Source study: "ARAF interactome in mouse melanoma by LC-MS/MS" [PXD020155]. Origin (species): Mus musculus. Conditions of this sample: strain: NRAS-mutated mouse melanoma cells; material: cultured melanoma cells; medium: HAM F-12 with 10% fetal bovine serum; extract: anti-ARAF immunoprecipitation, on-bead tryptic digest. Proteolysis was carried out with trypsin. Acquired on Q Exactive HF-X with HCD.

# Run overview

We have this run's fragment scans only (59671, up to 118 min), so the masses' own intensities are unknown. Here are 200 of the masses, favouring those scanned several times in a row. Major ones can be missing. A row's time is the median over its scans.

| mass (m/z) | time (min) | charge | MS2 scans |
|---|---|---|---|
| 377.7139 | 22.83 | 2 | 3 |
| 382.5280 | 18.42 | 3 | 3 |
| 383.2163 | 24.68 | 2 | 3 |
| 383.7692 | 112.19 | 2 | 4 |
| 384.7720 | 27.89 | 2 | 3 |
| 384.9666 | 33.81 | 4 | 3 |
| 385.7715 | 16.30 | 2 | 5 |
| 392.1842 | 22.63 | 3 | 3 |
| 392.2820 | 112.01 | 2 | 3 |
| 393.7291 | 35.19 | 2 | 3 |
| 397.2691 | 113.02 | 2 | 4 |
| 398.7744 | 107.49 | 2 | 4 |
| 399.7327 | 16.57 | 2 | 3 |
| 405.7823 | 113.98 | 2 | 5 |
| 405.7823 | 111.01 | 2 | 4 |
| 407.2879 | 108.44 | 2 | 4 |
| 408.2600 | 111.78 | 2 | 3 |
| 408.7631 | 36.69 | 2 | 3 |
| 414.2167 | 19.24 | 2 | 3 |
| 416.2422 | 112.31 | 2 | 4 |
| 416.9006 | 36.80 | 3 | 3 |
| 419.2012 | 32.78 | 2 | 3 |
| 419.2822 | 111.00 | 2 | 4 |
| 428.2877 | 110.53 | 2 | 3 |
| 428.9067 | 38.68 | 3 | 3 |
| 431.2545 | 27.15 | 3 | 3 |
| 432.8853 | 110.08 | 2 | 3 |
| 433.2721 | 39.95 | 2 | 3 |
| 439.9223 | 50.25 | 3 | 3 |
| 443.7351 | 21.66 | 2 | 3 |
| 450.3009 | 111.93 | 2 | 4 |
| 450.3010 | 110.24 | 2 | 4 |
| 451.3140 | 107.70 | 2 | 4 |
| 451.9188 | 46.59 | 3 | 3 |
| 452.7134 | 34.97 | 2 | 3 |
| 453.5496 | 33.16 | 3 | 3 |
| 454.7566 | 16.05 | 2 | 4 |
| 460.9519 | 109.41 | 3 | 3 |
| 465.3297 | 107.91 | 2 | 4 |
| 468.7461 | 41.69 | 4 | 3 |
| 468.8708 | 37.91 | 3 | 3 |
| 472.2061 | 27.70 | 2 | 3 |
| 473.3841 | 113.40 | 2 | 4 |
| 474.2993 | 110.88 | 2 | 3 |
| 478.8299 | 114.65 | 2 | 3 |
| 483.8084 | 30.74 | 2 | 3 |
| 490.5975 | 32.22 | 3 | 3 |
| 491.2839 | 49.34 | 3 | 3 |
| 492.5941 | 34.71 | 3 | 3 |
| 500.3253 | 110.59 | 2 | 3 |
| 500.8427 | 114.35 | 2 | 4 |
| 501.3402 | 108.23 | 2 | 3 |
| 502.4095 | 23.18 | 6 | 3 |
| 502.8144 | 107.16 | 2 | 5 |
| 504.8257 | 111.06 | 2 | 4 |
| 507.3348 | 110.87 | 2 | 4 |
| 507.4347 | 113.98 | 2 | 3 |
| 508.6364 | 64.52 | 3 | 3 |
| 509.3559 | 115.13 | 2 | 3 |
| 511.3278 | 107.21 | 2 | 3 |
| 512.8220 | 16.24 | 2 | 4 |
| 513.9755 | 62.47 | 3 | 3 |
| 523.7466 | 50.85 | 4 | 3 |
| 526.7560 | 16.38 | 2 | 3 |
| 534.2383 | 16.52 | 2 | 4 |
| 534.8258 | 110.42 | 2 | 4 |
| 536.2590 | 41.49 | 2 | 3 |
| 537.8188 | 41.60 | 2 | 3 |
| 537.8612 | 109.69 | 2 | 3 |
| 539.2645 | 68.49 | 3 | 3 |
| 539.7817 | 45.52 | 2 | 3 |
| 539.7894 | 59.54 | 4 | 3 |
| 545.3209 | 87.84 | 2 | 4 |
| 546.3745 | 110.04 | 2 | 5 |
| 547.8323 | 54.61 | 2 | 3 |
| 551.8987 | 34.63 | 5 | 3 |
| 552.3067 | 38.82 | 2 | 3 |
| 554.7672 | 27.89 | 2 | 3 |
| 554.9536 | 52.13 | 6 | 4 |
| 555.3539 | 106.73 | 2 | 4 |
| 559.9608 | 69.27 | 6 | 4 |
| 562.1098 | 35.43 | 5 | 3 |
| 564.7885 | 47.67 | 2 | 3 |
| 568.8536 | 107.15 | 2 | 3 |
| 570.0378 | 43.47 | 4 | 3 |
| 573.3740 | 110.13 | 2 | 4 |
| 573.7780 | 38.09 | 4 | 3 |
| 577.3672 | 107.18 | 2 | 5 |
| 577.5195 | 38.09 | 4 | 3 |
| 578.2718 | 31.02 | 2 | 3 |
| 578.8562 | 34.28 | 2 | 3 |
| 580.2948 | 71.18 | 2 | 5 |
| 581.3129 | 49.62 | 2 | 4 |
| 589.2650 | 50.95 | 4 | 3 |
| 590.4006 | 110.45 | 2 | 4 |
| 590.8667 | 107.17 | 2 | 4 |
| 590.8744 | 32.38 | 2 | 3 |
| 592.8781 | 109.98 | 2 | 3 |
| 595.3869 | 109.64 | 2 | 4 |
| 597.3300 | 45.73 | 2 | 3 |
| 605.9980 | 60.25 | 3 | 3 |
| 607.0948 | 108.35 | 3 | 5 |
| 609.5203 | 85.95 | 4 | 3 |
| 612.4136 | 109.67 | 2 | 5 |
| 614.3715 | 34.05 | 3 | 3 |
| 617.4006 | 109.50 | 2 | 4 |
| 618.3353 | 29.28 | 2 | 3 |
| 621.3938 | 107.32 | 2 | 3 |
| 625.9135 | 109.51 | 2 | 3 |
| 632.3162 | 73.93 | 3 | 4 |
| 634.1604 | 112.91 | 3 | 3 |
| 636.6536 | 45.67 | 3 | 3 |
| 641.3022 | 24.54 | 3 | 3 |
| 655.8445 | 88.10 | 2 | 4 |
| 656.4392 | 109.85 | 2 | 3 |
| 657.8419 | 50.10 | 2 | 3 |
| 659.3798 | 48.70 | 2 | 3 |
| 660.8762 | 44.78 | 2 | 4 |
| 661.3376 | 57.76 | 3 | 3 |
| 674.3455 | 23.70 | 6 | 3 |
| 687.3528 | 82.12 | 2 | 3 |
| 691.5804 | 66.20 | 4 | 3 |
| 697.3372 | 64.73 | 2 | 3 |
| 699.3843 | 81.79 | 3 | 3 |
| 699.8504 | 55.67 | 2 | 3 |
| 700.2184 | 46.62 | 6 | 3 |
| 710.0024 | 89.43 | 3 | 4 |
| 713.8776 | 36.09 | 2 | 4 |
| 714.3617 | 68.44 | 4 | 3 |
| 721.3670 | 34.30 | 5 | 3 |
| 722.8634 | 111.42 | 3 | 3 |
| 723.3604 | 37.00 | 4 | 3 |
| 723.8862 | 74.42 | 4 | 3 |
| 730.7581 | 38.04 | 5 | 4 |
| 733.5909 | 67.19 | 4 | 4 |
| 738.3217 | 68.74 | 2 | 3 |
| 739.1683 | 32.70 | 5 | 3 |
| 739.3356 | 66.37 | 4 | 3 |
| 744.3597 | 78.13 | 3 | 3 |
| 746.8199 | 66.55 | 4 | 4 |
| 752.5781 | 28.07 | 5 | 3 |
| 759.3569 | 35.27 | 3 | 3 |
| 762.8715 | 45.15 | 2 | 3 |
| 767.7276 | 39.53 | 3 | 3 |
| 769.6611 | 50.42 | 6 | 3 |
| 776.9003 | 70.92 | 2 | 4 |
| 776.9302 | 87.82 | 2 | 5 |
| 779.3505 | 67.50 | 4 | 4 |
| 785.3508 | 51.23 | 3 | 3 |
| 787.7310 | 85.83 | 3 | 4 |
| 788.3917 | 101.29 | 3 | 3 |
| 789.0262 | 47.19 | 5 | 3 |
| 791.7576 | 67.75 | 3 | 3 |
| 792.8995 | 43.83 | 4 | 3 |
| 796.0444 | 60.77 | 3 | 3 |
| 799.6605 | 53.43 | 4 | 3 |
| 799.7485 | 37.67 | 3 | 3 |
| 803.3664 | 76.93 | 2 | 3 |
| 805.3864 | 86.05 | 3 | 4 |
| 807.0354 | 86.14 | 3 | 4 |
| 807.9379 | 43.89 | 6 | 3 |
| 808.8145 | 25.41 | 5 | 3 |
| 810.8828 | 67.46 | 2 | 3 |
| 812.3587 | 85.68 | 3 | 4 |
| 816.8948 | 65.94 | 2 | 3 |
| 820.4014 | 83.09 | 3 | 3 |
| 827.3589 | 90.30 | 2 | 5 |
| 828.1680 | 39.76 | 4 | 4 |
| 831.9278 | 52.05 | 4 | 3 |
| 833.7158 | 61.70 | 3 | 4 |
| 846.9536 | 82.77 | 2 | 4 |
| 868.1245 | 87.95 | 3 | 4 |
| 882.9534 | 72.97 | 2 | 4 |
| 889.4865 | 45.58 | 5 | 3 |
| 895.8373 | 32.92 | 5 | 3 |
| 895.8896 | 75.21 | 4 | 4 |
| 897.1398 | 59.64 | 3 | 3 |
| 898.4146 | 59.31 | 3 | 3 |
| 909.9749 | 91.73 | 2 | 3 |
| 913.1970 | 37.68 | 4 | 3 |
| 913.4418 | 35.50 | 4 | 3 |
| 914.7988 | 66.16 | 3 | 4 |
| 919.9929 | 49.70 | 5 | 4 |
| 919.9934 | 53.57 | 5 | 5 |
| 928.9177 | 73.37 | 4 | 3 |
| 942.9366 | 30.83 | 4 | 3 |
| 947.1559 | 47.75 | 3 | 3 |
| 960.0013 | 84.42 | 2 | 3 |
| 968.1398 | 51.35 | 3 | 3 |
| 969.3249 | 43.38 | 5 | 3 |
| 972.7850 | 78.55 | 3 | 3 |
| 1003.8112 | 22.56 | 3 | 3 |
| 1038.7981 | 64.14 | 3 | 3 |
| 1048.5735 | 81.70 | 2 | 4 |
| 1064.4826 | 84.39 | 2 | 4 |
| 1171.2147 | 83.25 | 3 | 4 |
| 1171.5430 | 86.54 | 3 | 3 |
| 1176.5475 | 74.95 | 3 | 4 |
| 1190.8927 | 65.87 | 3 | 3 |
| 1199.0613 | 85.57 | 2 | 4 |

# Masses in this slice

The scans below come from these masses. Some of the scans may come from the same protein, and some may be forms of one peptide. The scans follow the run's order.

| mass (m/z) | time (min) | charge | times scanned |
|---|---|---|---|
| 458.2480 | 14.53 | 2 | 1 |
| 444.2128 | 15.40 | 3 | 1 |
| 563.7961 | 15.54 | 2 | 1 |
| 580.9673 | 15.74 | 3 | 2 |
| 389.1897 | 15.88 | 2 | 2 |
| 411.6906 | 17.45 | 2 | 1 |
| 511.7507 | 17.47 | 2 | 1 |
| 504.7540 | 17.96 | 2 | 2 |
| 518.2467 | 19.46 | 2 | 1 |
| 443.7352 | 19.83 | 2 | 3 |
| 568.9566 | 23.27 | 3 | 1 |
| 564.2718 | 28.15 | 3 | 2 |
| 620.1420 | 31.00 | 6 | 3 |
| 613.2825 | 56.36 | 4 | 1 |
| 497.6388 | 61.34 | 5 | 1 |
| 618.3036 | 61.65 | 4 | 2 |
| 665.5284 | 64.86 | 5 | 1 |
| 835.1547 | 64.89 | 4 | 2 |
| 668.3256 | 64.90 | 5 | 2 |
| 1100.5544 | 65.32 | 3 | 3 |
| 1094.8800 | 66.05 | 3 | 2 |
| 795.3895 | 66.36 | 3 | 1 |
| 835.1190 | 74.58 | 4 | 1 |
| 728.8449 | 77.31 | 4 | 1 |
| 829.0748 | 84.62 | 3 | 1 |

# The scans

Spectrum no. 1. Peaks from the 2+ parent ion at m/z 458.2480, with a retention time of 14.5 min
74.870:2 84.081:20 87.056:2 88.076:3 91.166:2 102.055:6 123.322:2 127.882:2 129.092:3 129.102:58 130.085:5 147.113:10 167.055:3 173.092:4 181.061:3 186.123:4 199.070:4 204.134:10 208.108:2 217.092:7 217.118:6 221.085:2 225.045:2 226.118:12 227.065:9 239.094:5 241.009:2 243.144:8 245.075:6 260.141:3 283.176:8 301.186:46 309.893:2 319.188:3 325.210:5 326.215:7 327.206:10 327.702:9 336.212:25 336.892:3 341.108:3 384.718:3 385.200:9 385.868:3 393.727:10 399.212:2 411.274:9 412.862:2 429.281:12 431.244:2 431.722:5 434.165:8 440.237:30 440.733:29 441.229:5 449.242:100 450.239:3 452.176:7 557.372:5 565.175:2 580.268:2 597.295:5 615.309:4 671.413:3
Fragment matches: 147.113 [y1 +K], 204.134 [y2 +G], 301.186 [y3 +P], 429.281 [y4 +K], 557.372 [y5 +K], 671.413 [y6 +N], 336.212 [y6++], 393.727 [y7++ +D], 245.075 [b2 +ED], 615.309 [b5 +NKK], 385.200 [b7++ +PG], 129.102 [y1-H2O], 130.085 [y1-NH3], 186.123 [y2-H2O], 283.176 [y3-H2O], 411.274 [y4-H2O], 327.702 [y6-NH3++], 384.718 [y7-H2O++], 227.065 [b2-H2O], 341.108 [b3-H2O], 597.295 [b5-H2O], 102.055 [a1], 449.242 [p-H2O++], 243.144 [int(NK)], 84.081 [imm(K-NH3)], 87.056 [imm(N)]
Proposed peptides:
  EDNKKPGK	0.99

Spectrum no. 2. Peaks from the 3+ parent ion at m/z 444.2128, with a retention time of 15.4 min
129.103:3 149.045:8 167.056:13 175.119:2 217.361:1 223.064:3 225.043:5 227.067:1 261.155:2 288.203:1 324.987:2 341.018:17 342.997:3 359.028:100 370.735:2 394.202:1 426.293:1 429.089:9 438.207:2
Fragment matches: 261.155 [y2 +NK], 394.202 [y7++], 129.103 [y1-H2O], 227.067 [b2-H2O], 438.207 [p-H2O+++]
Proposed peptides:
  EDGNKPGKEDNK	0.60

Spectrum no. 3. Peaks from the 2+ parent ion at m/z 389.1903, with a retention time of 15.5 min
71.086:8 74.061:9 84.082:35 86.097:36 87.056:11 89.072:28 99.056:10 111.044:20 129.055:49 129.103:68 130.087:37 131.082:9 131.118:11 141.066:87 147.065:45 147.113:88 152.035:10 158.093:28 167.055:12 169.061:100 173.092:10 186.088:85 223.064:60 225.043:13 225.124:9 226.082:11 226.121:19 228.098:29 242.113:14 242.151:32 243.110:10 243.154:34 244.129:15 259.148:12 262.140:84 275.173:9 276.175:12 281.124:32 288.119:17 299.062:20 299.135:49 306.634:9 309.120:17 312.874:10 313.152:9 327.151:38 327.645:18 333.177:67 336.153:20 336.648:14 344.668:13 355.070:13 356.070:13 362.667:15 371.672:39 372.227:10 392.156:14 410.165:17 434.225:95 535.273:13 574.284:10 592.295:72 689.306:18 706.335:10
Fragment matches: 147.113 [y1 +K], 262.140 [y2 +D], 333.177 [y3 +A], 434.225 [y4 +T], 535.273 [y5 +T], 592.295 [y6 +G], 706.335 [y7 +N], 186.088 [b2 +AN], 243.110 [b3 +G], 129.103 [y1-H2O], 130.087 [y1-NH3], 244.129 [y2-H2O], 574.284 [y6-H2O], 689.306 [y7-NH3], 344.668 [y7-H2O++], 169.061 [b2-NH3], 226.082 [b3-NH3], 158.093 [a2], 173.092 [int(TA)], 288.119 [int(TAD)], 74.061 [imm(T)], 84.082 [imm(K-NH3)], 87.056 [imm(N)]
Proposed peptides:
  ANGTTADK	0.99

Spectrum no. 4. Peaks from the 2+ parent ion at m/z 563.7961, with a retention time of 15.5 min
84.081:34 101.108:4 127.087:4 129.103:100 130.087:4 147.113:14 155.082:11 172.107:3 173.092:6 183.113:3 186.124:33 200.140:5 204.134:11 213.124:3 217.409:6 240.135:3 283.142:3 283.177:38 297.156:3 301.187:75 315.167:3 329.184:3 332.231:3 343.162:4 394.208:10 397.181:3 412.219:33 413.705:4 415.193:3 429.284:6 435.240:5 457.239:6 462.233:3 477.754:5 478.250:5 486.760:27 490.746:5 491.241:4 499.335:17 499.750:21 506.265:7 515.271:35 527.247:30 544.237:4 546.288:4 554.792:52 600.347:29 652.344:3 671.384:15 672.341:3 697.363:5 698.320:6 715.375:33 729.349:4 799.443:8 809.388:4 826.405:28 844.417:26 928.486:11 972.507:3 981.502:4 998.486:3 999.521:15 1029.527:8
Fragment matches: 147.113 [y1 +K], 204.134 [y2 +G], 301.187 [y3 +P], 429.284 [y4 +K], 600.347 [y6 +GN], 715.375 [y7 +D], 844.417 [y8 +E], 972.507 [y9 +K], 486.760 [y9++], 1029.527 [y10 +G], 515.271 [y10++], 155.082 [b2 +PG], 283.177 [b3 +K], 412.219 [b4 +E], 527.247 [b5 +D], 826.405 [b8 +GNK], 413.705 [b8++], 462.233 [b9++ +P], 490.746 [b10++ +G], 129.103 [y1-H2O], 130.087 [y1-NH3], 186.124 [y2-H2O], 697.363 [y7-H2O], 477.754 [y9-H2O++], 478.250 [y9-NH3++], 506.265 [y10-H2O++], 394.208 [b4-H2O], 127.087 [a2], 554.792 [p-H2O++], 297.156 [int(GKE-H2O)], 315.167 [int(GKE)], 415.193 [int(DGNK)], 84.081 [imm(K-NH3)], 101.108 [imm(K)]
Proposed peptides:
  PGKEDGNKPGK	0.99

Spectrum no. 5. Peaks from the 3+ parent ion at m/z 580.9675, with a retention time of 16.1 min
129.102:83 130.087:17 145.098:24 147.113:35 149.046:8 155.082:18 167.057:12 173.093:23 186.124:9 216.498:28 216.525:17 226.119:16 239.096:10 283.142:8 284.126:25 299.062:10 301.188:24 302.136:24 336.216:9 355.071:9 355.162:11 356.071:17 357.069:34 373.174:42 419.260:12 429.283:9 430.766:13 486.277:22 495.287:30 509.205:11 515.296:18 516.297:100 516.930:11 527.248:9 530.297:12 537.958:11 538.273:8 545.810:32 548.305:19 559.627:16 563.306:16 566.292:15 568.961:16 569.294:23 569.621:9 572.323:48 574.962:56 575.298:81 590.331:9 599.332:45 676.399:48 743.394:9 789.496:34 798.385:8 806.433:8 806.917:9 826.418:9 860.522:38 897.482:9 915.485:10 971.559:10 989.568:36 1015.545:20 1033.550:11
Compared with scan 1, this peptide measures about 825.40 Da heavier. Shared peaks include that scan's y1, y3, y4 and y6++. Shifted by that mass, divided by the ion's charge: scan 1's y7++ to 806.433 (y15++ here).
Fragment matches: 147.113 [y1 +K], 301.188 [y3 +PG], 429.283 [y4 +K], 336.216 [y6++ +NK], 915.485 [y8 +ED], 599.332 [y11++ +PGK], 806.433 [y15++], 537.958 [y15+++], 826.418 [b8], 129.102 [y1-H2O], 130.087 [y1-NH3], 186.124 [y2-H2O], 897.482 [y8-H2O], 590.331 [y11-H2O++], 574.962 [p-H2O+++], 575.298 [p-NH3+++], 527.248 [int(PGKED)]
Proposed peptides:
  EDGNKPGKEDNKKPGK	0.90
Likely co-fragmented peptide: ATEAIKESGKK (2+, m/z 581.33): 173.093 [b2], 302.136 [b3], 373.174 [b4], 419.260 [y4], 548.305 [y5], 676.399 [y6], 743.394 [b7], 860.522 [y8], 989.568 [y9], 1015.545 [b10]

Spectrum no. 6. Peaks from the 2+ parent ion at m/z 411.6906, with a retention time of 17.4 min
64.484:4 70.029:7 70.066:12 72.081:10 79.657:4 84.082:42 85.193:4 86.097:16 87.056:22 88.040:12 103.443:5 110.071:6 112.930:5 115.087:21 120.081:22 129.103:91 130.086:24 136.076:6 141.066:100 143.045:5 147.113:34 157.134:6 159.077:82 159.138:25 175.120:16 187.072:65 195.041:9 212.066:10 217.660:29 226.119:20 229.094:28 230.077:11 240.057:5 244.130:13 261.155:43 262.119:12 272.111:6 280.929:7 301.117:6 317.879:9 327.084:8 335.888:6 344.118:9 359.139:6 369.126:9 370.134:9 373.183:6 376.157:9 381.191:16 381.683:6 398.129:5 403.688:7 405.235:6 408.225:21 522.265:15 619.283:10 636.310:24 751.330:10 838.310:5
Fragment matches: 147.113 [y1 +K], 261.155 [y2 +N], 408.225 [y3 +F], 522.265 [y4 +N], 636.310 [y5 +N], 751.330 [y6 +D], 187.072 [b2 +AD], 301.117 [b3 +N], 129.103 [y1-H2O], 130.086 [y1-NH3], 244.130 [y2-NH3], 619.283 [y5-NH3], 398.129 [b4-NH3], 159.077 [a2], 344.118 [int(DNN)], 84.082 [imm(K-NH3)], 87.056 [imm(N)], 88.040 [imm(D)], 120.081 [imm(F)]
Proposed peptides:
  ADNNFNK	0.99

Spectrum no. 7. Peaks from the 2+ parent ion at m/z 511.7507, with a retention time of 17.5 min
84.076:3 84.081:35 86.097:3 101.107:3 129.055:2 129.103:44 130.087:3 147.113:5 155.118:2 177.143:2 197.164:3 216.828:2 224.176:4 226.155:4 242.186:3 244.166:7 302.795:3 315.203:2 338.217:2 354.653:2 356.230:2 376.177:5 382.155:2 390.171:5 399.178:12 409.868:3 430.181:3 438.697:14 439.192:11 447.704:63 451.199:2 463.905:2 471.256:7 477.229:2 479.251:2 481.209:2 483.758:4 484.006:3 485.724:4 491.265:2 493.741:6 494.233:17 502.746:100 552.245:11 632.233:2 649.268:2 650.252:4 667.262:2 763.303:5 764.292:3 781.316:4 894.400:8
Fragment matches: no assignments
Proposed peptides: no confident match

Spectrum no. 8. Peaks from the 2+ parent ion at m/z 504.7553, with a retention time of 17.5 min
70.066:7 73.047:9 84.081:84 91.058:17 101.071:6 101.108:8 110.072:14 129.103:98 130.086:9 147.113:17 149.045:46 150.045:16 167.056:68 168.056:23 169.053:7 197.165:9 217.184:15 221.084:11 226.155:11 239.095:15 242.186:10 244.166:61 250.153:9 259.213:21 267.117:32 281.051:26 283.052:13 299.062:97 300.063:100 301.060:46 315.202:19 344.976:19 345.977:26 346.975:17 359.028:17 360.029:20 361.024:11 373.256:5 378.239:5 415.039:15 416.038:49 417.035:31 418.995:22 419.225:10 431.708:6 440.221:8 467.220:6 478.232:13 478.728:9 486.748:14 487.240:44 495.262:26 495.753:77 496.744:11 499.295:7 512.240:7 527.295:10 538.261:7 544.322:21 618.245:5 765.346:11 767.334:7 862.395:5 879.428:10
Fragment matches: no assignments
Proposed peptides: none found

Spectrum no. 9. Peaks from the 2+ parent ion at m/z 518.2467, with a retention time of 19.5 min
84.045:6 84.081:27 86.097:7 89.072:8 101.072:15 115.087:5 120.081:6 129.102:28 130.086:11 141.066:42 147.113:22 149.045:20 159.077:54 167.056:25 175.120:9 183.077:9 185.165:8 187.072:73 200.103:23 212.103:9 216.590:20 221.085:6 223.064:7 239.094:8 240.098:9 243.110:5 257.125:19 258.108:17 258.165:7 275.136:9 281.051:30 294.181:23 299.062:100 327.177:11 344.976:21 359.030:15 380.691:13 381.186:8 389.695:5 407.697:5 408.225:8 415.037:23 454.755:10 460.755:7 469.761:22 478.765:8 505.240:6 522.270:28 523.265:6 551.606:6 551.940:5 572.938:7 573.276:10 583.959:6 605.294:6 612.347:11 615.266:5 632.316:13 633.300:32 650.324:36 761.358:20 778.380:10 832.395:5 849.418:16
Fragment matches: 408.225 [y3 +KFN], 522.270 [y4 +N], 650.324 [y5 +Q], 778.380 [y6 +Q], 389.695 [y6++], 849.418 [y7 +A], 187.072 [b2 +AD], 258.108 [b3 +A], 505.240 [y4-NH3], 633.300 [y5-NH3], 761.358 [y6-NH3], 381.186 [y6-NH3++], 832.395 [y7-NH3], 240.098 [b3-H2O], 159.077 [a2], 84.045 [imm(Q-NH3)], 84.081 [imm(K-NH3)], 101.072 [imm(Q)], 120.081 [imm(F)]
Proposed peptides:
  ADAQQNKFN	0.99

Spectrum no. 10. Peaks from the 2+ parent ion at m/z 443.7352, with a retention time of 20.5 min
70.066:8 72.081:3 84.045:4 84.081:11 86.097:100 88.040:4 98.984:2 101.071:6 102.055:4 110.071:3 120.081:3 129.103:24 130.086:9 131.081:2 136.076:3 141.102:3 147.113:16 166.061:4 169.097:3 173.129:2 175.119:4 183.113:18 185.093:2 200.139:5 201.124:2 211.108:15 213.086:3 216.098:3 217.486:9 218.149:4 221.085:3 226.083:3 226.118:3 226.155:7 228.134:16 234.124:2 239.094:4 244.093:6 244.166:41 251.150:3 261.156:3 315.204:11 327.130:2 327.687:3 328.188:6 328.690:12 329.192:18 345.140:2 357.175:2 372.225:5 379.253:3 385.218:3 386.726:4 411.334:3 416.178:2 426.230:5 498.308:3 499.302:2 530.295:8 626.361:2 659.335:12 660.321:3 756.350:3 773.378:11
Fragment matches: 147.113 [y1 +K], 244.166 [y2 +P], 315.204 [y3 +A], 530.295 [y5 +SQ], 659.335 [y6 +E], 773.378 [y7 +N], 228.134 [b2 +LN], 357.175 [b3 +E], 129.103 [y1-H2O], 130.086 [y1-NH3], 226.155 [y2-H2O], 426.230 [y4-NH3], 756.350 [y7-NH3], 211.108 [b2-NH3], 200.139 [a2], 141.102 [int(AP-CO)], 169.097 [int(AP)], 216.098 [int(SQ)], 226.083 [int(NE-H2O)], 244.093 [int(NE)], 327.130 [int(ESQ-H2O)], 345.140 [int(ESQ)], 416.178 [int(ESQA)], 70.066 [imm(P)], 84.045 [imm(E-H2O)], 84.081 [imm(K-NH3)], 86.097 [imm(L/I)], 101.071 [imm(Q)], 102.055 [imm(E)]
Proposed peptides:
  LNESQAPK	0.99

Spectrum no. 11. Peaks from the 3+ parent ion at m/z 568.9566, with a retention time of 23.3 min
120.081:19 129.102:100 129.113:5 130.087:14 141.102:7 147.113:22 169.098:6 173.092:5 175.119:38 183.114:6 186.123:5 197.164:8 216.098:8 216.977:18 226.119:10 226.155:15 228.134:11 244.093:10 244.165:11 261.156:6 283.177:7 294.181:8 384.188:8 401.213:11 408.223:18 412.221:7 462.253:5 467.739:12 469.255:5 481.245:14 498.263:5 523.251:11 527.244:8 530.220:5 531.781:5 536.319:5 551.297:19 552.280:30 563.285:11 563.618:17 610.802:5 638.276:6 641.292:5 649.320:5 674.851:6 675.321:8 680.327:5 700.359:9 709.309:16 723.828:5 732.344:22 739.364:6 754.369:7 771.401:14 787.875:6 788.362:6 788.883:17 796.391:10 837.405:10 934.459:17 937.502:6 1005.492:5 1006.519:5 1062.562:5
Compared with scan 10, the neutral mass is about 818.39 Da heavier. Recurring here: that scan's b2 and y1. Moved by the same mass: that scan's y2 to 1062.562 (y9 here).
Fragment matches: 147.113 [y1 +K], 261.156 [y2 +N], 408.223 [y3 +F], 536.319 [y4 +K], 837.405 [y7 +ADN[+0.9840]], 1062.562 [y9 +PK], 531.781 [y9++], 674.851 [y12++ +SQA], 739.364 [y13++ +E], 796.391 [y14++ +N], 228.134 [b2 +LN], 649.320 [b12++], 129.102 [y1-H2O], 130.087 [y1-NH3], 787.875 [y14-NH3++], 563.285 [p-NH3+++], 384.188 [int(SQAP)], 412.221 [int(PKAD)], 527.244 [int(PKADN[+0.9840])], 120.081 [imm(F)], 563.618 [p-NH3+++ isotope]
Proposed peptides:
  LNESQAPKADN[+0.9840]KFNK	0.85
  LNESQAKPADN[+0.9840]KFNK	0.10
These differ by one swap of neighbours.

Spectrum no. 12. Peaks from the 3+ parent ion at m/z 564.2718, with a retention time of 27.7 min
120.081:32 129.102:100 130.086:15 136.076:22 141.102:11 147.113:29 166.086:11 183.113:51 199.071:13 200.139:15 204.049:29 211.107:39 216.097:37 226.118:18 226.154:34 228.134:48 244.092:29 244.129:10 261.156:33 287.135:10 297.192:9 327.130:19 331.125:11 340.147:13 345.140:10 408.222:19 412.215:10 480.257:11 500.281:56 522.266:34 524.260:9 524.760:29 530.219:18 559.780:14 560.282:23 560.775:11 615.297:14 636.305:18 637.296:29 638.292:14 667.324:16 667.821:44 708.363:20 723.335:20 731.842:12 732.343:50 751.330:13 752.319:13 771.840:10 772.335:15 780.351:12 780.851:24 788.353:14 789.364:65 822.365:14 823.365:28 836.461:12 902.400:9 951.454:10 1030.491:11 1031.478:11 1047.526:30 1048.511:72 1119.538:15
Against scan 10, this peptide measures about 804.34 Da heavier. The peaks in common include scan 10's b2 and y1. Shifted by that mass: that scan's y2 to 1048.511 (y9 here), y3 to 1119.538 (y10 here).
Fragment matches: 147.113 [y1 +K], 261.156 [y2 +N], 408.222 [y3 +F], 522.266 [y4 +N], 637.296 [y5 +N[+0.9840]], 752.319 [y6 +D], 823.365 [y7 +A], 951.454 [y8 +K], 1048.511 [y9 +P], 524.760 [y9++], 1119.538 [y10 +A], 560.282 [y10++], 667.821 [y12++ +SQ], 732.343 [y13++ +E], 789.364 [y14++ +N], 228.134 [b2 +LN], 129.102 [y1-H2O], 130.086 [y1-NH3], 244.129 [y2-NH3], 1030.491 [y9-H2O], 1031.478 [y9-NH3], 615.297 [y11-H2O++], 780.351 [y14-H2O++], 780.851 [y14-NH3++], 211.107 [b2-NH3], 340.147 [b3-NH3], 723.335 [b7-NH3], 200.139 [a2], 216.097 [int(SQ)], 226.154 [int(PK)], 244.092 [int(NE)], 287.135 [int(SQA)], 297.192 [int(APK)], 327.130 [int(ESQ-H2O)], 331.125 [int(NES)], 345.140 [int(ESQ)], 120.081 [imm(F)]
Proposed peptides:
  LNESQAPKADN[+0.9840]NFNK	0.90
  LNESQAPKADNN[+0.9840]FNK	0.05
The doubt is over which residue is modified.

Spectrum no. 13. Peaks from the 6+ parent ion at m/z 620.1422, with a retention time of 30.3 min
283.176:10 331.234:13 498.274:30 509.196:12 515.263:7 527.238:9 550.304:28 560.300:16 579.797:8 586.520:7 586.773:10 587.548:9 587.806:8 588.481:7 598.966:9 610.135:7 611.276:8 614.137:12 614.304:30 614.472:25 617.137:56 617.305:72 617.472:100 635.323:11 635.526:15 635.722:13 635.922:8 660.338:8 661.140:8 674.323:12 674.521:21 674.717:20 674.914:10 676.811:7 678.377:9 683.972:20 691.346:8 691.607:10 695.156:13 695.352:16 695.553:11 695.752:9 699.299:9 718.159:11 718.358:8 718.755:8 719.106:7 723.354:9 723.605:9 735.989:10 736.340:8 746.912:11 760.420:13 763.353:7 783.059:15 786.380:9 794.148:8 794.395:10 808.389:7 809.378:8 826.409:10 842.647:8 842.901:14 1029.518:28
Fragment matches: 331.234 [y3 +IAK], 560.300 [y5 +ND], 760.420 [y7 +TV], 1029.518 [y10 +PGD], 515.263 [y10++], 678.377 [y13++ +VVK], 746.912 [y14++ +H], 498.274 [y14+++], 550.304 [y16+++ +GV], 783.059 [y23+++], 826.409 [b8], 808.389 [b8-H2O], 809.378 [b8-NH3], 676.811 [b13-NH3++], 617.137 [p-H2O^6], 617.305 [p-NH3^6], 283.176 [int(KPG)], 617.472 [p-NH3^6 isotope]
Proposed peptides:
  EDGNKPGKEDGNKPGKEDGN[+0.9840]GVHVVKPGDTVNDIAK	0.45
  EDGN[+0.9840]KPGKEDGNKPGKEDGNGVHVVKPGDTVNDIAK	0.10
  EDGNKPGKEDGN[+0.9840]KPGKEDGNGVHVVKPGDTVNDIAK	0.10
The doubt is over which residue is modified.

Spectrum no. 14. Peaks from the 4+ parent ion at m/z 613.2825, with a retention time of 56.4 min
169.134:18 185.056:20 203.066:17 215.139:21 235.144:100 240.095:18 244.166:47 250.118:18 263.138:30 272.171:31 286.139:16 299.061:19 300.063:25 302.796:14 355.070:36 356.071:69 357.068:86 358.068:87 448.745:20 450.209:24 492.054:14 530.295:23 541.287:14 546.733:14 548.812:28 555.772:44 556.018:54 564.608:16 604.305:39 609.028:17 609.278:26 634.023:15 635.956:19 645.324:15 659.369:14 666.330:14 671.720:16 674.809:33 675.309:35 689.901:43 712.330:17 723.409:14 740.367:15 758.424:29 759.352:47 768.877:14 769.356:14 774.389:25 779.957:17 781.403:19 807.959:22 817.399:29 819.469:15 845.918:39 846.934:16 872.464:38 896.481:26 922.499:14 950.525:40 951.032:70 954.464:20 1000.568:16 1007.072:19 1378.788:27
Fragment matches: 244.166 [y2 +PK], 530.295 [y5 +SQA], 645.324 [y6 +D], 712.330 [y13++], 768.877 [y14++ +L], 954.464 [y18++], 555.772 [y21++++ +PSQ], 674.809 [y12-H2O++], 675.309 [y12-NH3++], 203.066 [a2], 609.028 [p-NH3++++], 556.018 [y21++++ isotope], 609.278 [p-NH3++++ isotope]
Proposed peptides:
  DDPSQSANVLGEAQKLNDSQAPK and a calcium ion in place of two protons (+37.947 Da), position not fixed by the fragments	0.40

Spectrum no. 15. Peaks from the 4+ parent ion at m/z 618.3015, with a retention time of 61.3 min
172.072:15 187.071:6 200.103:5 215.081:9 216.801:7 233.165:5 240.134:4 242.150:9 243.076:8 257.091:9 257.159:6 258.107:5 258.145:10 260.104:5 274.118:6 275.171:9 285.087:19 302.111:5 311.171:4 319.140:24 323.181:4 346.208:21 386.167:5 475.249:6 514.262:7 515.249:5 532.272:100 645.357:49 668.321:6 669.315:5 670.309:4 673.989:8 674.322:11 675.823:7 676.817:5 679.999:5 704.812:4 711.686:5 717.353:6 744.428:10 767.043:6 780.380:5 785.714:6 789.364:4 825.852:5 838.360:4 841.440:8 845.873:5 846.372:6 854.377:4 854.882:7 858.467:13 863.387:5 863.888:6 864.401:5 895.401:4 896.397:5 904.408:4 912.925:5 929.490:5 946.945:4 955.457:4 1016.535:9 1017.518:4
Fragment matches: 275.171 [y2 +QK], 346.208 [y3 +A], 475.249 [y4 +E], 532.272 [y5 +G], 645.357 [y6 +L], 323.181 [y6++], 744.428 [y7 +V], 858.467 [y8 +N], 1016.535 [y10 +SA], 767.043 [y21+++], 172.072 [b2 +NG], 319.140 [b3 +F], 863.888 [b16++], 257.159 [y2-H2O], 258.145 [y2-NH3], 514.262 [y5-H2O], 515.249 [y5-NH3], 841.440 [y8-NH3], 946.945 [y18-H2O++], 302.111 [b3-NH3], 854.882 [b16-H2O++], 904.408 [b17-H2O++], 187.071 [int(GE)], 200.103 [int(AQ)], 242.150 [int(IQ)], 258.107 [int(GEA)], 386.167 [int(GEAQ)]
Proposed peptides:
  NGFIQSLKDDPSQSANVLGEAQK and an aluminium ion in place of three protons (+23.958 Da), position not fixed by the fragments	0.90

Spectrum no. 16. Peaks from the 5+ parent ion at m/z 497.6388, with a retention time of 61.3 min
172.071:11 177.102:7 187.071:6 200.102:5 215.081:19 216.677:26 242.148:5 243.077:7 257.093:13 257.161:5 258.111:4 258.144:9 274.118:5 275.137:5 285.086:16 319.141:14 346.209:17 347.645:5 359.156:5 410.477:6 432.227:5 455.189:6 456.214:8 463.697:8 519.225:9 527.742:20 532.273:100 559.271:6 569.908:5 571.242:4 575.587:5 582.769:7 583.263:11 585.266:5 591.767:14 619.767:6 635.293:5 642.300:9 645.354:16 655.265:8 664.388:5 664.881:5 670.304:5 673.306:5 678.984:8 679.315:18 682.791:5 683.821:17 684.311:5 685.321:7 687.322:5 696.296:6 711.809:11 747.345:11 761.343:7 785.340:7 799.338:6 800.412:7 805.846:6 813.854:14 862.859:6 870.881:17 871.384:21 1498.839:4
Fragment matches: no assignments
Proposed peptides: unidentified

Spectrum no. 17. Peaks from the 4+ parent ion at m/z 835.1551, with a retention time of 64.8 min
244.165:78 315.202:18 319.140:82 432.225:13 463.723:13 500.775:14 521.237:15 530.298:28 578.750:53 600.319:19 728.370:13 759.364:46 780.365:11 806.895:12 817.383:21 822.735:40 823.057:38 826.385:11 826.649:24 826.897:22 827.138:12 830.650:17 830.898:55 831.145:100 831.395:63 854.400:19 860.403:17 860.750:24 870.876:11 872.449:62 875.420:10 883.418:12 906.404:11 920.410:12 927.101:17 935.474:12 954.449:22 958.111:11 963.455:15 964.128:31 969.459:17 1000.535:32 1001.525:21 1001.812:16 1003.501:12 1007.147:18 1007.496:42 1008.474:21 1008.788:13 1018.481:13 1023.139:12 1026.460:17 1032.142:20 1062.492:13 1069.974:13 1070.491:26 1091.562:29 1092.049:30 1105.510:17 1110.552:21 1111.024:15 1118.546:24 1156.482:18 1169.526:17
Fragment matches: 244.165 [y2 +PK], 315.202 [y3 +A], 530.298 [y5 +SQ], 759.364 [y7 +ND], 872.449 [y8 +L], 1000.535 [y9 +K], 500.775 [y9++], 600.319 [y11++ +AQ], 935.474 [y18++], 1091.562 [y21++ +PSQ], 817.383 [y23+++ +DD[+37.9469]], 969.459 [y27+++], 1007.147 [y28+++ +I], 319.140 [b3 +NGF], 432.225 [b4 +I], 1003.501 [b9], 1156.482 [b10 +D[+37.9469]], 578.750 [b10++], 870.876 [b16++], 920.410 [b17++ +V], 1069.974 [b20++ +LGE], 1105.510 [b21++ +A], 1169.526 [b22++ +Q], 822.735 [b23+++ +K], 860.403 [b24+++ +L], 1008.474 [b28+++], 1032.142 [b29+++ +A], 830.650 [p-H2O++++], 830.898 [p-NH3++++], 831.145 [p-NH3++++ isotope], 831.395 [p-NH3++++ 2nd isotope]
Proposed peptides:
  NGFIQSLKDDPSQSANVLGEAQKLNDSQAPK with a calcium ion in place of two protons (+37.947 Da) (unlocalised)	0.90

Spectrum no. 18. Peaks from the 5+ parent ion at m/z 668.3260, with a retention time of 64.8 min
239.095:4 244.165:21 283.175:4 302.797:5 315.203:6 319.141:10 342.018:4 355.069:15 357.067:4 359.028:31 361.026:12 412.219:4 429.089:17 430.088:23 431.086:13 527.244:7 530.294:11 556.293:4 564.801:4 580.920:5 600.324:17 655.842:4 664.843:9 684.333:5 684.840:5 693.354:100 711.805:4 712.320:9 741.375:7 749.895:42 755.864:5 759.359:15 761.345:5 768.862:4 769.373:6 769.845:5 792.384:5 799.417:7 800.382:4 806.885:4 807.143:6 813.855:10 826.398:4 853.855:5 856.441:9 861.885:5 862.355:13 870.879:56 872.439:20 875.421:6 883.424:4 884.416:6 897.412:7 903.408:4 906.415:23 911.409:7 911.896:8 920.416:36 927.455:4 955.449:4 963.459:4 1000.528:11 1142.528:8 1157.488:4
Fragment matches: 244.165 [y2 +PK], 315.203 [y3 +A], 530.294 [y5 +SQ], 759.359 [y7 +ND], 872.439 [y8 +L], 1000.528 [y9 +K], 564.801 [y10++ +Q], 600.324 [y11++ +A], 664.843 [y12++ +E], 693.354 [y13++ +G], 749.895 [y14++ +L], 799.417 [y15++ +V], 856.441 [y16++ +N], 319.141 [b3 +NGF], 813.855 [b15++], 870.879 [b16++ +N], 920.416 [b17++ +V], 556.293 [y10-NH3++], 655.842 [y12-H2O++], 684.840 [y13-NH3++], 741.375 [y14-NH3++], 861.885 [b16-H2O++], 862.355 [b16-NH3++], 911.409 [b17-H2O++], 911.896 [b17-NH3++]
Proposed peptides:
  NGFIQSLKDDPSQSANVLGEAQKLNDSQAPK plus a calcium ion in place of two protons (+37.947 Da), site not determined	0.40

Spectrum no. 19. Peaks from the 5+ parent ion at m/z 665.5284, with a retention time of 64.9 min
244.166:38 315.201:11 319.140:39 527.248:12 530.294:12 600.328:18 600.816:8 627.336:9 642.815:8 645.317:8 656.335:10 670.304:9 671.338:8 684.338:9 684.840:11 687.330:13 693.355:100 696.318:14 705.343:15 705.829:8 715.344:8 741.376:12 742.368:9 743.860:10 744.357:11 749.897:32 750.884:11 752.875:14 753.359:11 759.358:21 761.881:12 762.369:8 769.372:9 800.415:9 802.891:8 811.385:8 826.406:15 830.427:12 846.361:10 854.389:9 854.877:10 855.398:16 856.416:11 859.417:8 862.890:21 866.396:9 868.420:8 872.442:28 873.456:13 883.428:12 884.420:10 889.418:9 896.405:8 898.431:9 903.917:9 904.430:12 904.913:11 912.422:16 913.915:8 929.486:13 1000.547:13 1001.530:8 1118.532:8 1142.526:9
Fragment matches: 244.166 [y2 +PK], 315.201 [y3 +A], 530.294 [y5 +SQ], 645.317 [y6 +D], 759.358 [y7 +N], 872.442 [y8 +L], 1000.547 [y9 +K], 600.328 [y11++ +AQ], 705.343 [y13++ +GE[+23.9581]], 761.881 [y14++ +L], 868.420 [y16++ +NV], 855.398 [y24+++], 319.140 [b3 +NGF], 1118.532 [b10], 696.318 [y13-H2O++], 752.875 [y14-H2O++], 753.359 [y14-NH3++], 802.891 [y15-NH3++], 859.417 [y16-H2O++], 642.815 [b12-H2O++]
Proposed peptides:
  NGFIQSLKDDPSQSANVLGEAQKLNDSQAPK with an aluminium ion in place of three protons (+23.958 Da) (unlocalised)	0.40

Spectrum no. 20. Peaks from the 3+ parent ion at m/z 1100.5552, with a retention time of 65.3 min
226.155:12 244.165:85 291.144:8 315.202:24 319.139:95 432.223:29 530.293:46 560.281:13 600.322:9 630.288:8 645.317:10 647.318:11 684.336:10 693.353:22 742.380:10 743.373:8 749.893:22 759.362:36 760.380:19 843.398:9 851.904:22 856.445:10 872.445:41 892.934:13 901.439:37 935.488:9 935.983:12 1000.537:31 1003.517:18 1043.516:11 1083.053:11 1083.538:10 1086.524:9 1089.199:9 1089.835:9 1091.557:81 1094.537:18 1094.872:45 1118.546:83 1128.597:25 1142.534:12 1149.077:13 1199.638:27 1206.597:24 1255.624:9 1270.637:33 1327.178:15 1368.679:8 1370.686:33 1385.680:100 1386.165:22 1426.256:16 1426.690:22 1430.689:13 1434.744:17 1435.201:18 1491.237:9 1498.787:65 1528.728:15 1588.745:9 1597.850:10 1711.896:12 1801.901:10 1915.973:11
Compared with scan 17, the neutral mass is about 37.95 Da lighter. The peaks in common include that scan's y3, y5, y7, y8, y9, y11++, y18++ and y21++. Shifted by that mass, divided by the ion's charge: scan 17's b10 to 1118.546, b16++ to 851.904, b17++ to 901.439, b21++ to 1086.524.
Fragment matches: 244.165 [y2 +PK], 315.202 [y3 +A], 530.293 [y5 +SQ], 645.317 [y6 +D], 759.362 [y7 +N], 872.445 [y8 +L], 1000.537 [y9 +K], 1128.597 [y10 +Q], 1199.638 [y11 +A], 600.322 [y11++], 693.353 [y13++ +GE], 1498.787 [y14 +L], 749.893 [y14++], 1597.850 [y15 +V], 1711.896 [y16 +N], 856.445 [y16++], 935.488 [y18++ +SA], 1091.557 [y21++ +PSQ], 1149.077 [y22++ +D], 1206.597 [y23++ +D], 1270.637 [y24++ +K], 1327.178 [y25++ +L], 1370.686 [y26++ +S], 319.139 [b3 +NGF], 432.223 [b4 +I], 560.281 [b5 +Q], 647.318 [b6 +S], 1003.517 [b9 +LKD], 1118.546 [b10 +D], 1430.689 [b13 +PSQ], 1588.745 [b15 +SA], 851.904 [b16++ +N], 901.439 [b17++ +V], 1086.524 [b21++], 1528.728 [b29++], 226.155 [y2-H2O], 1368.679 [y13-NH3], 1083.053 [y21-NH3++], 630.288 [b6-NH3], 742.380 [b7-H2O], 743.373 [b7-NH3], 843.398 [b16-NH3++], 892.934 [b17-NH3++], 291.144 [a3], 1094.537 [p-H2O+++], 1094.872 [p-NH3+++], 935.983 [y18++ isotope]
Proposed peptides:
  NGFIQSLKDDPSQSANVLGEAQKLNDSQAPK	0.99

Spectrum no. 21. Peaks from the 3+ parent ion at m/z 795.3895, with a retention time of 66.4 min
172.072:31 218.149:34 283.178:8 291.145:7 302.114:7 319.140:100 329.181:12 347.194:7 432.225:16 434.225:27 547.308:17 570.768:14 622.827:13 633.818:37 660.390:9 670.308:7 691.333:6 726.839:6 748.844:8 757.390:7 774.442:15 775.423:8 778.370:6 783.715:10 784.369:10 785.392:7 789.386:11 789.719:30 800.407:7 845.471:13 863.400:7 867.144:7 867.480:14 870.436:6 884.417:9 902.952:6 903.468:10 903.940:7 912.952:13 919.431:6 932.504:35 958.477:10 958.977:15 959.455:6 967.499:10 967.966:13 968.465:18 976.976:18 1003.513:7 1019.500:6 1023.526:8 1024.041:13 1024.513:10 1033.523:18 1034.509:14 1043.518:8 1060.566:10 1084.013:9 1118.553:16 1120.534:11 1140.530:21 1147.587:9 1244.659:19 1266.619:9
Fragment matches: no assignments
Proposed peptides: unidentified

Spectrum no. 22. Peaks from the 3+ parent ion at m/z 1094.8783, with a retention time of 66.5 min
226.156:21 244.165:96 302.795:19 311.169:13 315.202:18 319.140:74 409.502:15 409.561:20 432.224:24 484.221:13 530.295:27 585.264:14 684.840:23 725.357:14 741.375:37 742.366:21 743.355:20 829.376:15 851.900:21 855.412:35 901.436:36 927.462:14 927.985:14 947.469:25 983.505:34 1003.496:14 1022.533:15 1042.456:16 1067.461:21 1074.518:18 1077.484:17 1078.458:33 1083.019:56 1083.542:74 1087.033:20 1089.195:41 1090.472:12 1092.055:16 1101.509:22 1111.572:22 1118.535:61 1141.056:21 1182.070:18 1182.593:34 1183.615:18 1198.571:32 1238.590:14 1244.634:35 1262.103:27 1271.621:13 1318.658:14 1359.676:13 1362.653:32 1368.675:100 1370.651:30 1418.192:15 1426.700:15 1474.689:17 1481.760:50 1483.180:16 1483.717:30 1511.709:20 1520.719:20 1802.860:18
Compared with scan 20, the neutral mass is about 17.03 Da lighter. Recurring here: that scan's b3, b4, b10, b16++, b17++, y2, y3 and y5. Shifted by that mass, divided by the ion's charge: scan 20's y8 to 855.412, y9 to 983.505, y10 to 1111.572, y11 to 1182.593, y13++ to 684.840.
Fragment matches: 244.165 [y2 +PK], 315.202 [y3 +A], 530.295 [y5 +SQ], 855.412 [y8 +LN[-17.0265]D], 983.505 [y9 +K], 1111.572 [y10 +Q], 1182.593 [y11 +A], 1368.675 [y13 +GE], 684.840 [y13++], 1481.760 [y14 +L], 741.375 [y14++], 1262.103 [y24++], 1318.658 [y25++ +L], 319.140 [b3 +NGF], 432.224 [b4 +I], 1118.535 [b10], 851.900 [b16++], 901.436 [b17++ +V], 226.156 [y2-H2O], 1074.518 [y21-NH3++], 1101.509 [b10-NH3], 1198.571 [b11-NH3], 1511.709 [b29-NH3++], 1089.195 [p-NH3+++], 585.264 [int(PSQSAN)]
Proposed peptides:
  NGFIQSLKDDPSQSANVLGEAQKLN[-17.0265]DSQAPK	0.70

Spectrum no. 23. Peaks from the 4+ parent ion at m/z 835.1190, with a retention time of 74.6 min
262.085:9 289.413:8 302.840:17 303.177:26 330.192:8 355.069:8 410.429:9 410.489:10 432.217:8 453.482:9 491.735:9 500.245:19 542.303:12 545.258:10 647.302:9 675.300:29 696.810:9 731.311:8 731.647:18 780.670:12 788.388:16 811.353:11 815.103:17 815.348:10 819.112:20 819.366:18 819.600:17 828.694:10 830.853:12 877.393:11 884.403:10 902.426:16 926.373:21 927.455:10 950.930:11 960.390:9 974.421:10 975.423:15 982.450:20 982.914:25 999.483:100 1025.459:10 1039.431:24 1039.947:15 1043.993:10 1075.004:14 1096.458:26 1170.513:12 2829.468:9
Fragment matches: 303.177 [y2 +QR], 432.217 [y3 +E], 675.300 [y5 +NE], 788.388 [y6 +L], 902.426 [y7 +N], 999.483 [y8 +P], 500.245 [y8++], 982.450 [y15++], 926.373 [b15++], 982.914 [b16++ +I], 1096.458 [b18++ +LN], 491.735 [y8-NH3++], 830.853 [p-NH3++++], 262.085 [int(NM[+15.9949])]
Proposed peptides:
  ADNNFNKEQQNAFYEILNM[+15.9949]PNLNEEQR, carrying a potassium ion in place of a proton (+37.956 Da) at an undetermined site	0.40

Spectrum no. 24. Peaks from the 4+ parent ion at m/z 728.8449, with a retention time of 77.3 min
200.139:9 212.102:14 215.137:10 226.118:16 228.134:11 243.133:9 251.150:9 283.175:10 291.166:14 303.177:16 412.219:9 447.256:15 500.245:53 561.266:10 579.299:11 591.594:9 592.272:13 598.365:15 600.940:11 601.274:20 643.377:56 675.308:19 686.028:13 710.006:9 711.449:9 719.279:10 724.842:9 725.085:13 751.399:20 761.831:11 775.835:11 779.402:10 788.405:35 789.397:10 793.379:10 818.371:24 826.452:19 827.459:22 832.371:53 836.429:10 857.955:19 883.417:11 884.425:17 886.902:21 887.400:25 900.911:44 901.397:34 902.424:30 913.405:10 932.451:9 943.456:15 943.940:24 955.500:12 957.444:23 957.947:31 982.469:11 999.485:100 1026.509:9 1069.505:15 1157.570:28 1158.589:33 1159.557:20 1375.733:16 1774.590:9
Fragment matches: 303.177 [y2 +QR], 561.266 [y4 +EE], 675.308 [y5 +N], 788.405 [y6 +L], 902.424 [y7 +N], 999.485 [y8 +P], 500.245 [y8++], 1069.505 [y17++], 884.425 [y21+++], 719.279 [b11++], 775.835 [b12++ +I], 832.371 [b13++ +L], 900.911 [b14++ +H], 600.940 [b14+++], 957.444 [b15++ +L], 913.405 [b22+++], 982.469 [y8-NH3], 601.274 [b14+++ isotope], 957.947 [b15++ isotope]
Proposed peptides:
  FNKEQQNAFYEILHLPNLNEEQR with a calcium ion in place of two protons (+37.947 Da) (unlocalised)	0.90

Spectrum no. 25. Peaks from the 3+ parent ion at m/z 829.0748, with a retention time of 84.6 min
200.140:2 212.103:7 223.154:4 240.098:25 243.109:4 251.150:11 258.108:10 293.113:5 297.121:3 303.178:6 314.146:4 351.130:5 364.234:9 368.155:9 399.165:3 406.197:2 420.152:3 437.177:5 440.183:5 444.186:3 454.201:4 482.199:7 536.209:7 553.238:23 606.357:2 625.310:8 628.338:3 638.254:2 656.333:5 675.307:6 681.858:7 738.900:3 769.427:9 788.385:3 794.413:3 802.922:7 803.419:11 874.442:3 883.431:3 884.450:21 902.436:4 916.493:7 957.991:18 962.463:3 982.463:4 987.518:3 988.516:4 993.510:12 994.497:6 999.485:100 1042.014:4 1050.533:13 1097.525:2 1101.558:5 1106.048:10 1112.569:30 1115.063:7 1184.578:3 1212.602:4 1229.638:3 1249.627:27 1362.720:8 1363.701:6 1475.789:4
Relative to scan 24, this peptide measures about 427.15 Da lighter. Shared peaks include that scan's y2, y5, y7 and y8.
Fragment matches: 303.178 [y2 +QR], 675.307 [y5 +NEE], 788.385 [y6 +L], 902.436 [y7 +N], 999.485 [y8 +P], 1112.569 [y9 +L], 1249.627 [y10 +H], 625.310 [y10++], 1362.720 [y11 +L], 681.858 [y11++], 1475.789 [y12 +I], 802.922 [y13++ +E], 884.450 [y14++ +Y], 957.991 [y15++ +F], 993.510 [y16++ +A], 1050.533 [y17++ +N], 258.108 [b2 +EQ], 982.463 [y8-NH3], 794.413 [y13-NH3++], 1042.014 [y17-NH3++], 1106.048 [y18-NH3++], 240.098 [b2-H2O], 368.155 [b3-H2O], 482.199 [b4-H2O], 553.238 [b5-H2O], 212.103 [int(PN)], 223.154 [int(LH-CO)], 243.109 [int(QN)], 251.150 [int(LH)], 293.113 [int(YE)], 314.146 [int(QNA)], 364.234 [int(ILH)], 406.197 [int(YEI)], 440.183 [int(FYE)], 803.419 [y13++ isotope]
Proposed peptides:
  EQQNAFYEILHLPNLNEEQR	0.99

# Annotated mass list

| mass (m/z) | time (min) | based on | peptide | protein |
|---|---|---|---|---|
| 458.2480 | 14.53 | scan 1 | EDNKKPGK | spa of Staphylococcus aureus, a contaminant |
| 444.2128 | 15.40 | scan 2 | EDGNKPGKEDNK (uncertain) | spa of Staphylococcus aureus, a contaminant, if the peptide is right |
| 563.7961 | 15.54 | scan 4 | PGKEDGNKPGK | spa of Staphylococcus aureus, a contaminant |
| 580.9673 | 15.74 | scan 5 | EDGNKPGKEDNKKPGK | spa of Staphylococcus aureus, a contaminant |
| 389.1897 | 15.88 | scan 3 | ANGTTADK | spa of Staphylococcus aureus, a contaminant |
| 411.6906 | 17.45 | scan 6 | ADNNFNK | spa of Staphylococcus aureus, a contaminant |
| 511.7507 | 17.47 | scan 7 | unassigned | - |
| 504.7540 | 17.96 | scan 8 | unassigned | - |
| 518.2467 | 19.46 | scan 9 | ADAQQNKFN | spa of Staphylococcus aureus, a contaminant |
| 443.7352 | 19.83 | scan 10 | LNESQAPK | spa of Staphylococcus aureus, a contaminant |
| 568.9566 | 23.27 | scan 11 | LNESQAPKADN[+0.9840]KFNK | spa of Staphylococcus aureus, a contaminant |
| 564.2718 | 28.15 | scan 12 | LNESQAPKADN[+0.9840]NFNK (site uncertain) | spa of Staphylococcus aureus, a contaminant |
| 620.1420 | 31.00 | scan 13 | EDGNKPGKEDGNKPGKEDGN[+0.9840]GVHVVKPGDTVNDIAK (only a guess) | spa of Staphylococcus aureus, a contaminant, if the peptide is right |
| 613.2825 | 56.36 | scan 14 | DDPSQSANVLGEAQKLNDSQAPK plus a calcium ion in place of two protons (+37.947 Da), site not determined (only a guess) | spa of Staphylococcus aureus, a contaminant, if the peptide is right |
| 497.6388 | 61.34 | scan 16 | unassigned | - |
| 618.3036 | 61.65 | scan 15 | NGFIQSLKDDPSQSANVLGEAQK, carrying an aluminium ion in place of three protons (+23.958 Da) at an undetermined site | spa of Staphylococcus aureus, a contaminant |
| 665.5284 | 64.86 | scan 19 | NGFIQSLKDDPSQSANVLGEAQKLNDSQAPK, carrying an aluminium ion in place of three protons (+23.958 Da) at an undetermined site (only a guess) | spa of Staphylococcus aureus, a contaminant, if the peptide is right |
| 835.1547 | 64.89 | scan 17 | NGFIQSLKDDPSQSANVLGEAQKLNDSQAPK plus a calcium ion in place of two protons (+37.947 Da), site not determined | spa of Staphylococcus aureus, a contaminant |
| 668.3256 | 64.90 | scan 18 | NGFIQSLKDDPSQSANVLGEAQKLNDSQAPK, carrying a calcium ion in place of two protons (+37.947 Da) at an undetermined site (only a guess) | spa of Staphylococcus aureus, a contaminant, if the peptide is right |
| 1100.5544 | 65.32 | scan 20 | NGFIQSLKDDPSQSANVLGEAQKLNDSQAPK | spa of Staphylococcus aureus, a contaminant |
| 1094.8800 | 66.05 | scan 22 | NGFIQSLKDDPSQSANVLGEAQKLN[-17.0265]DSQAPK (uncertain) | spa of Staphylococcus aureus, a contaminant, if the peptide is right |
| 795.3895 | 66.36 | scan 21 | unassigned | - |
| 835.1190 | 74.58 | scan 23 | ADNNFNKEQQNAFYEILNM[+15.9949]PNLNEEQR, carrying a potassium ion in place of a proton (+37.956 Da) at an undetermined site (only a guess) | spa of Staphylococcus aureus, a contaminant, if the peptide is right |
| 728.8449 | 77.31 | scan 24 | FNKEQQNAFYEILHLPNLNEEQR with a calcium ion in place of two protons (+37.947 Da); the site is not settled | spa of Staphylococcus aureus, a contaminant |
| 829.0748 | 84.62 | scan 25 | EQQNAFYEILHLPNLNEEQR | spa of Staphylococcus aureus, a contaminant |

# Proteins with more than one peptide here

- Scans 1, 3, 4, 5, 6, 9, 10, 11, 12, 15, 17, 20, 24 and 25: 13 peptides of Immunoglobulin G-binding protein A (spa, P38507, Staphylococcus aureus), a common contaminant. These scans cover residues 62-101, 146-160, 204-238, 334-360 and 429-436 of its 508 residues. Scans 2, 13, 14, 18, 19, 22 and 23 may belong here too.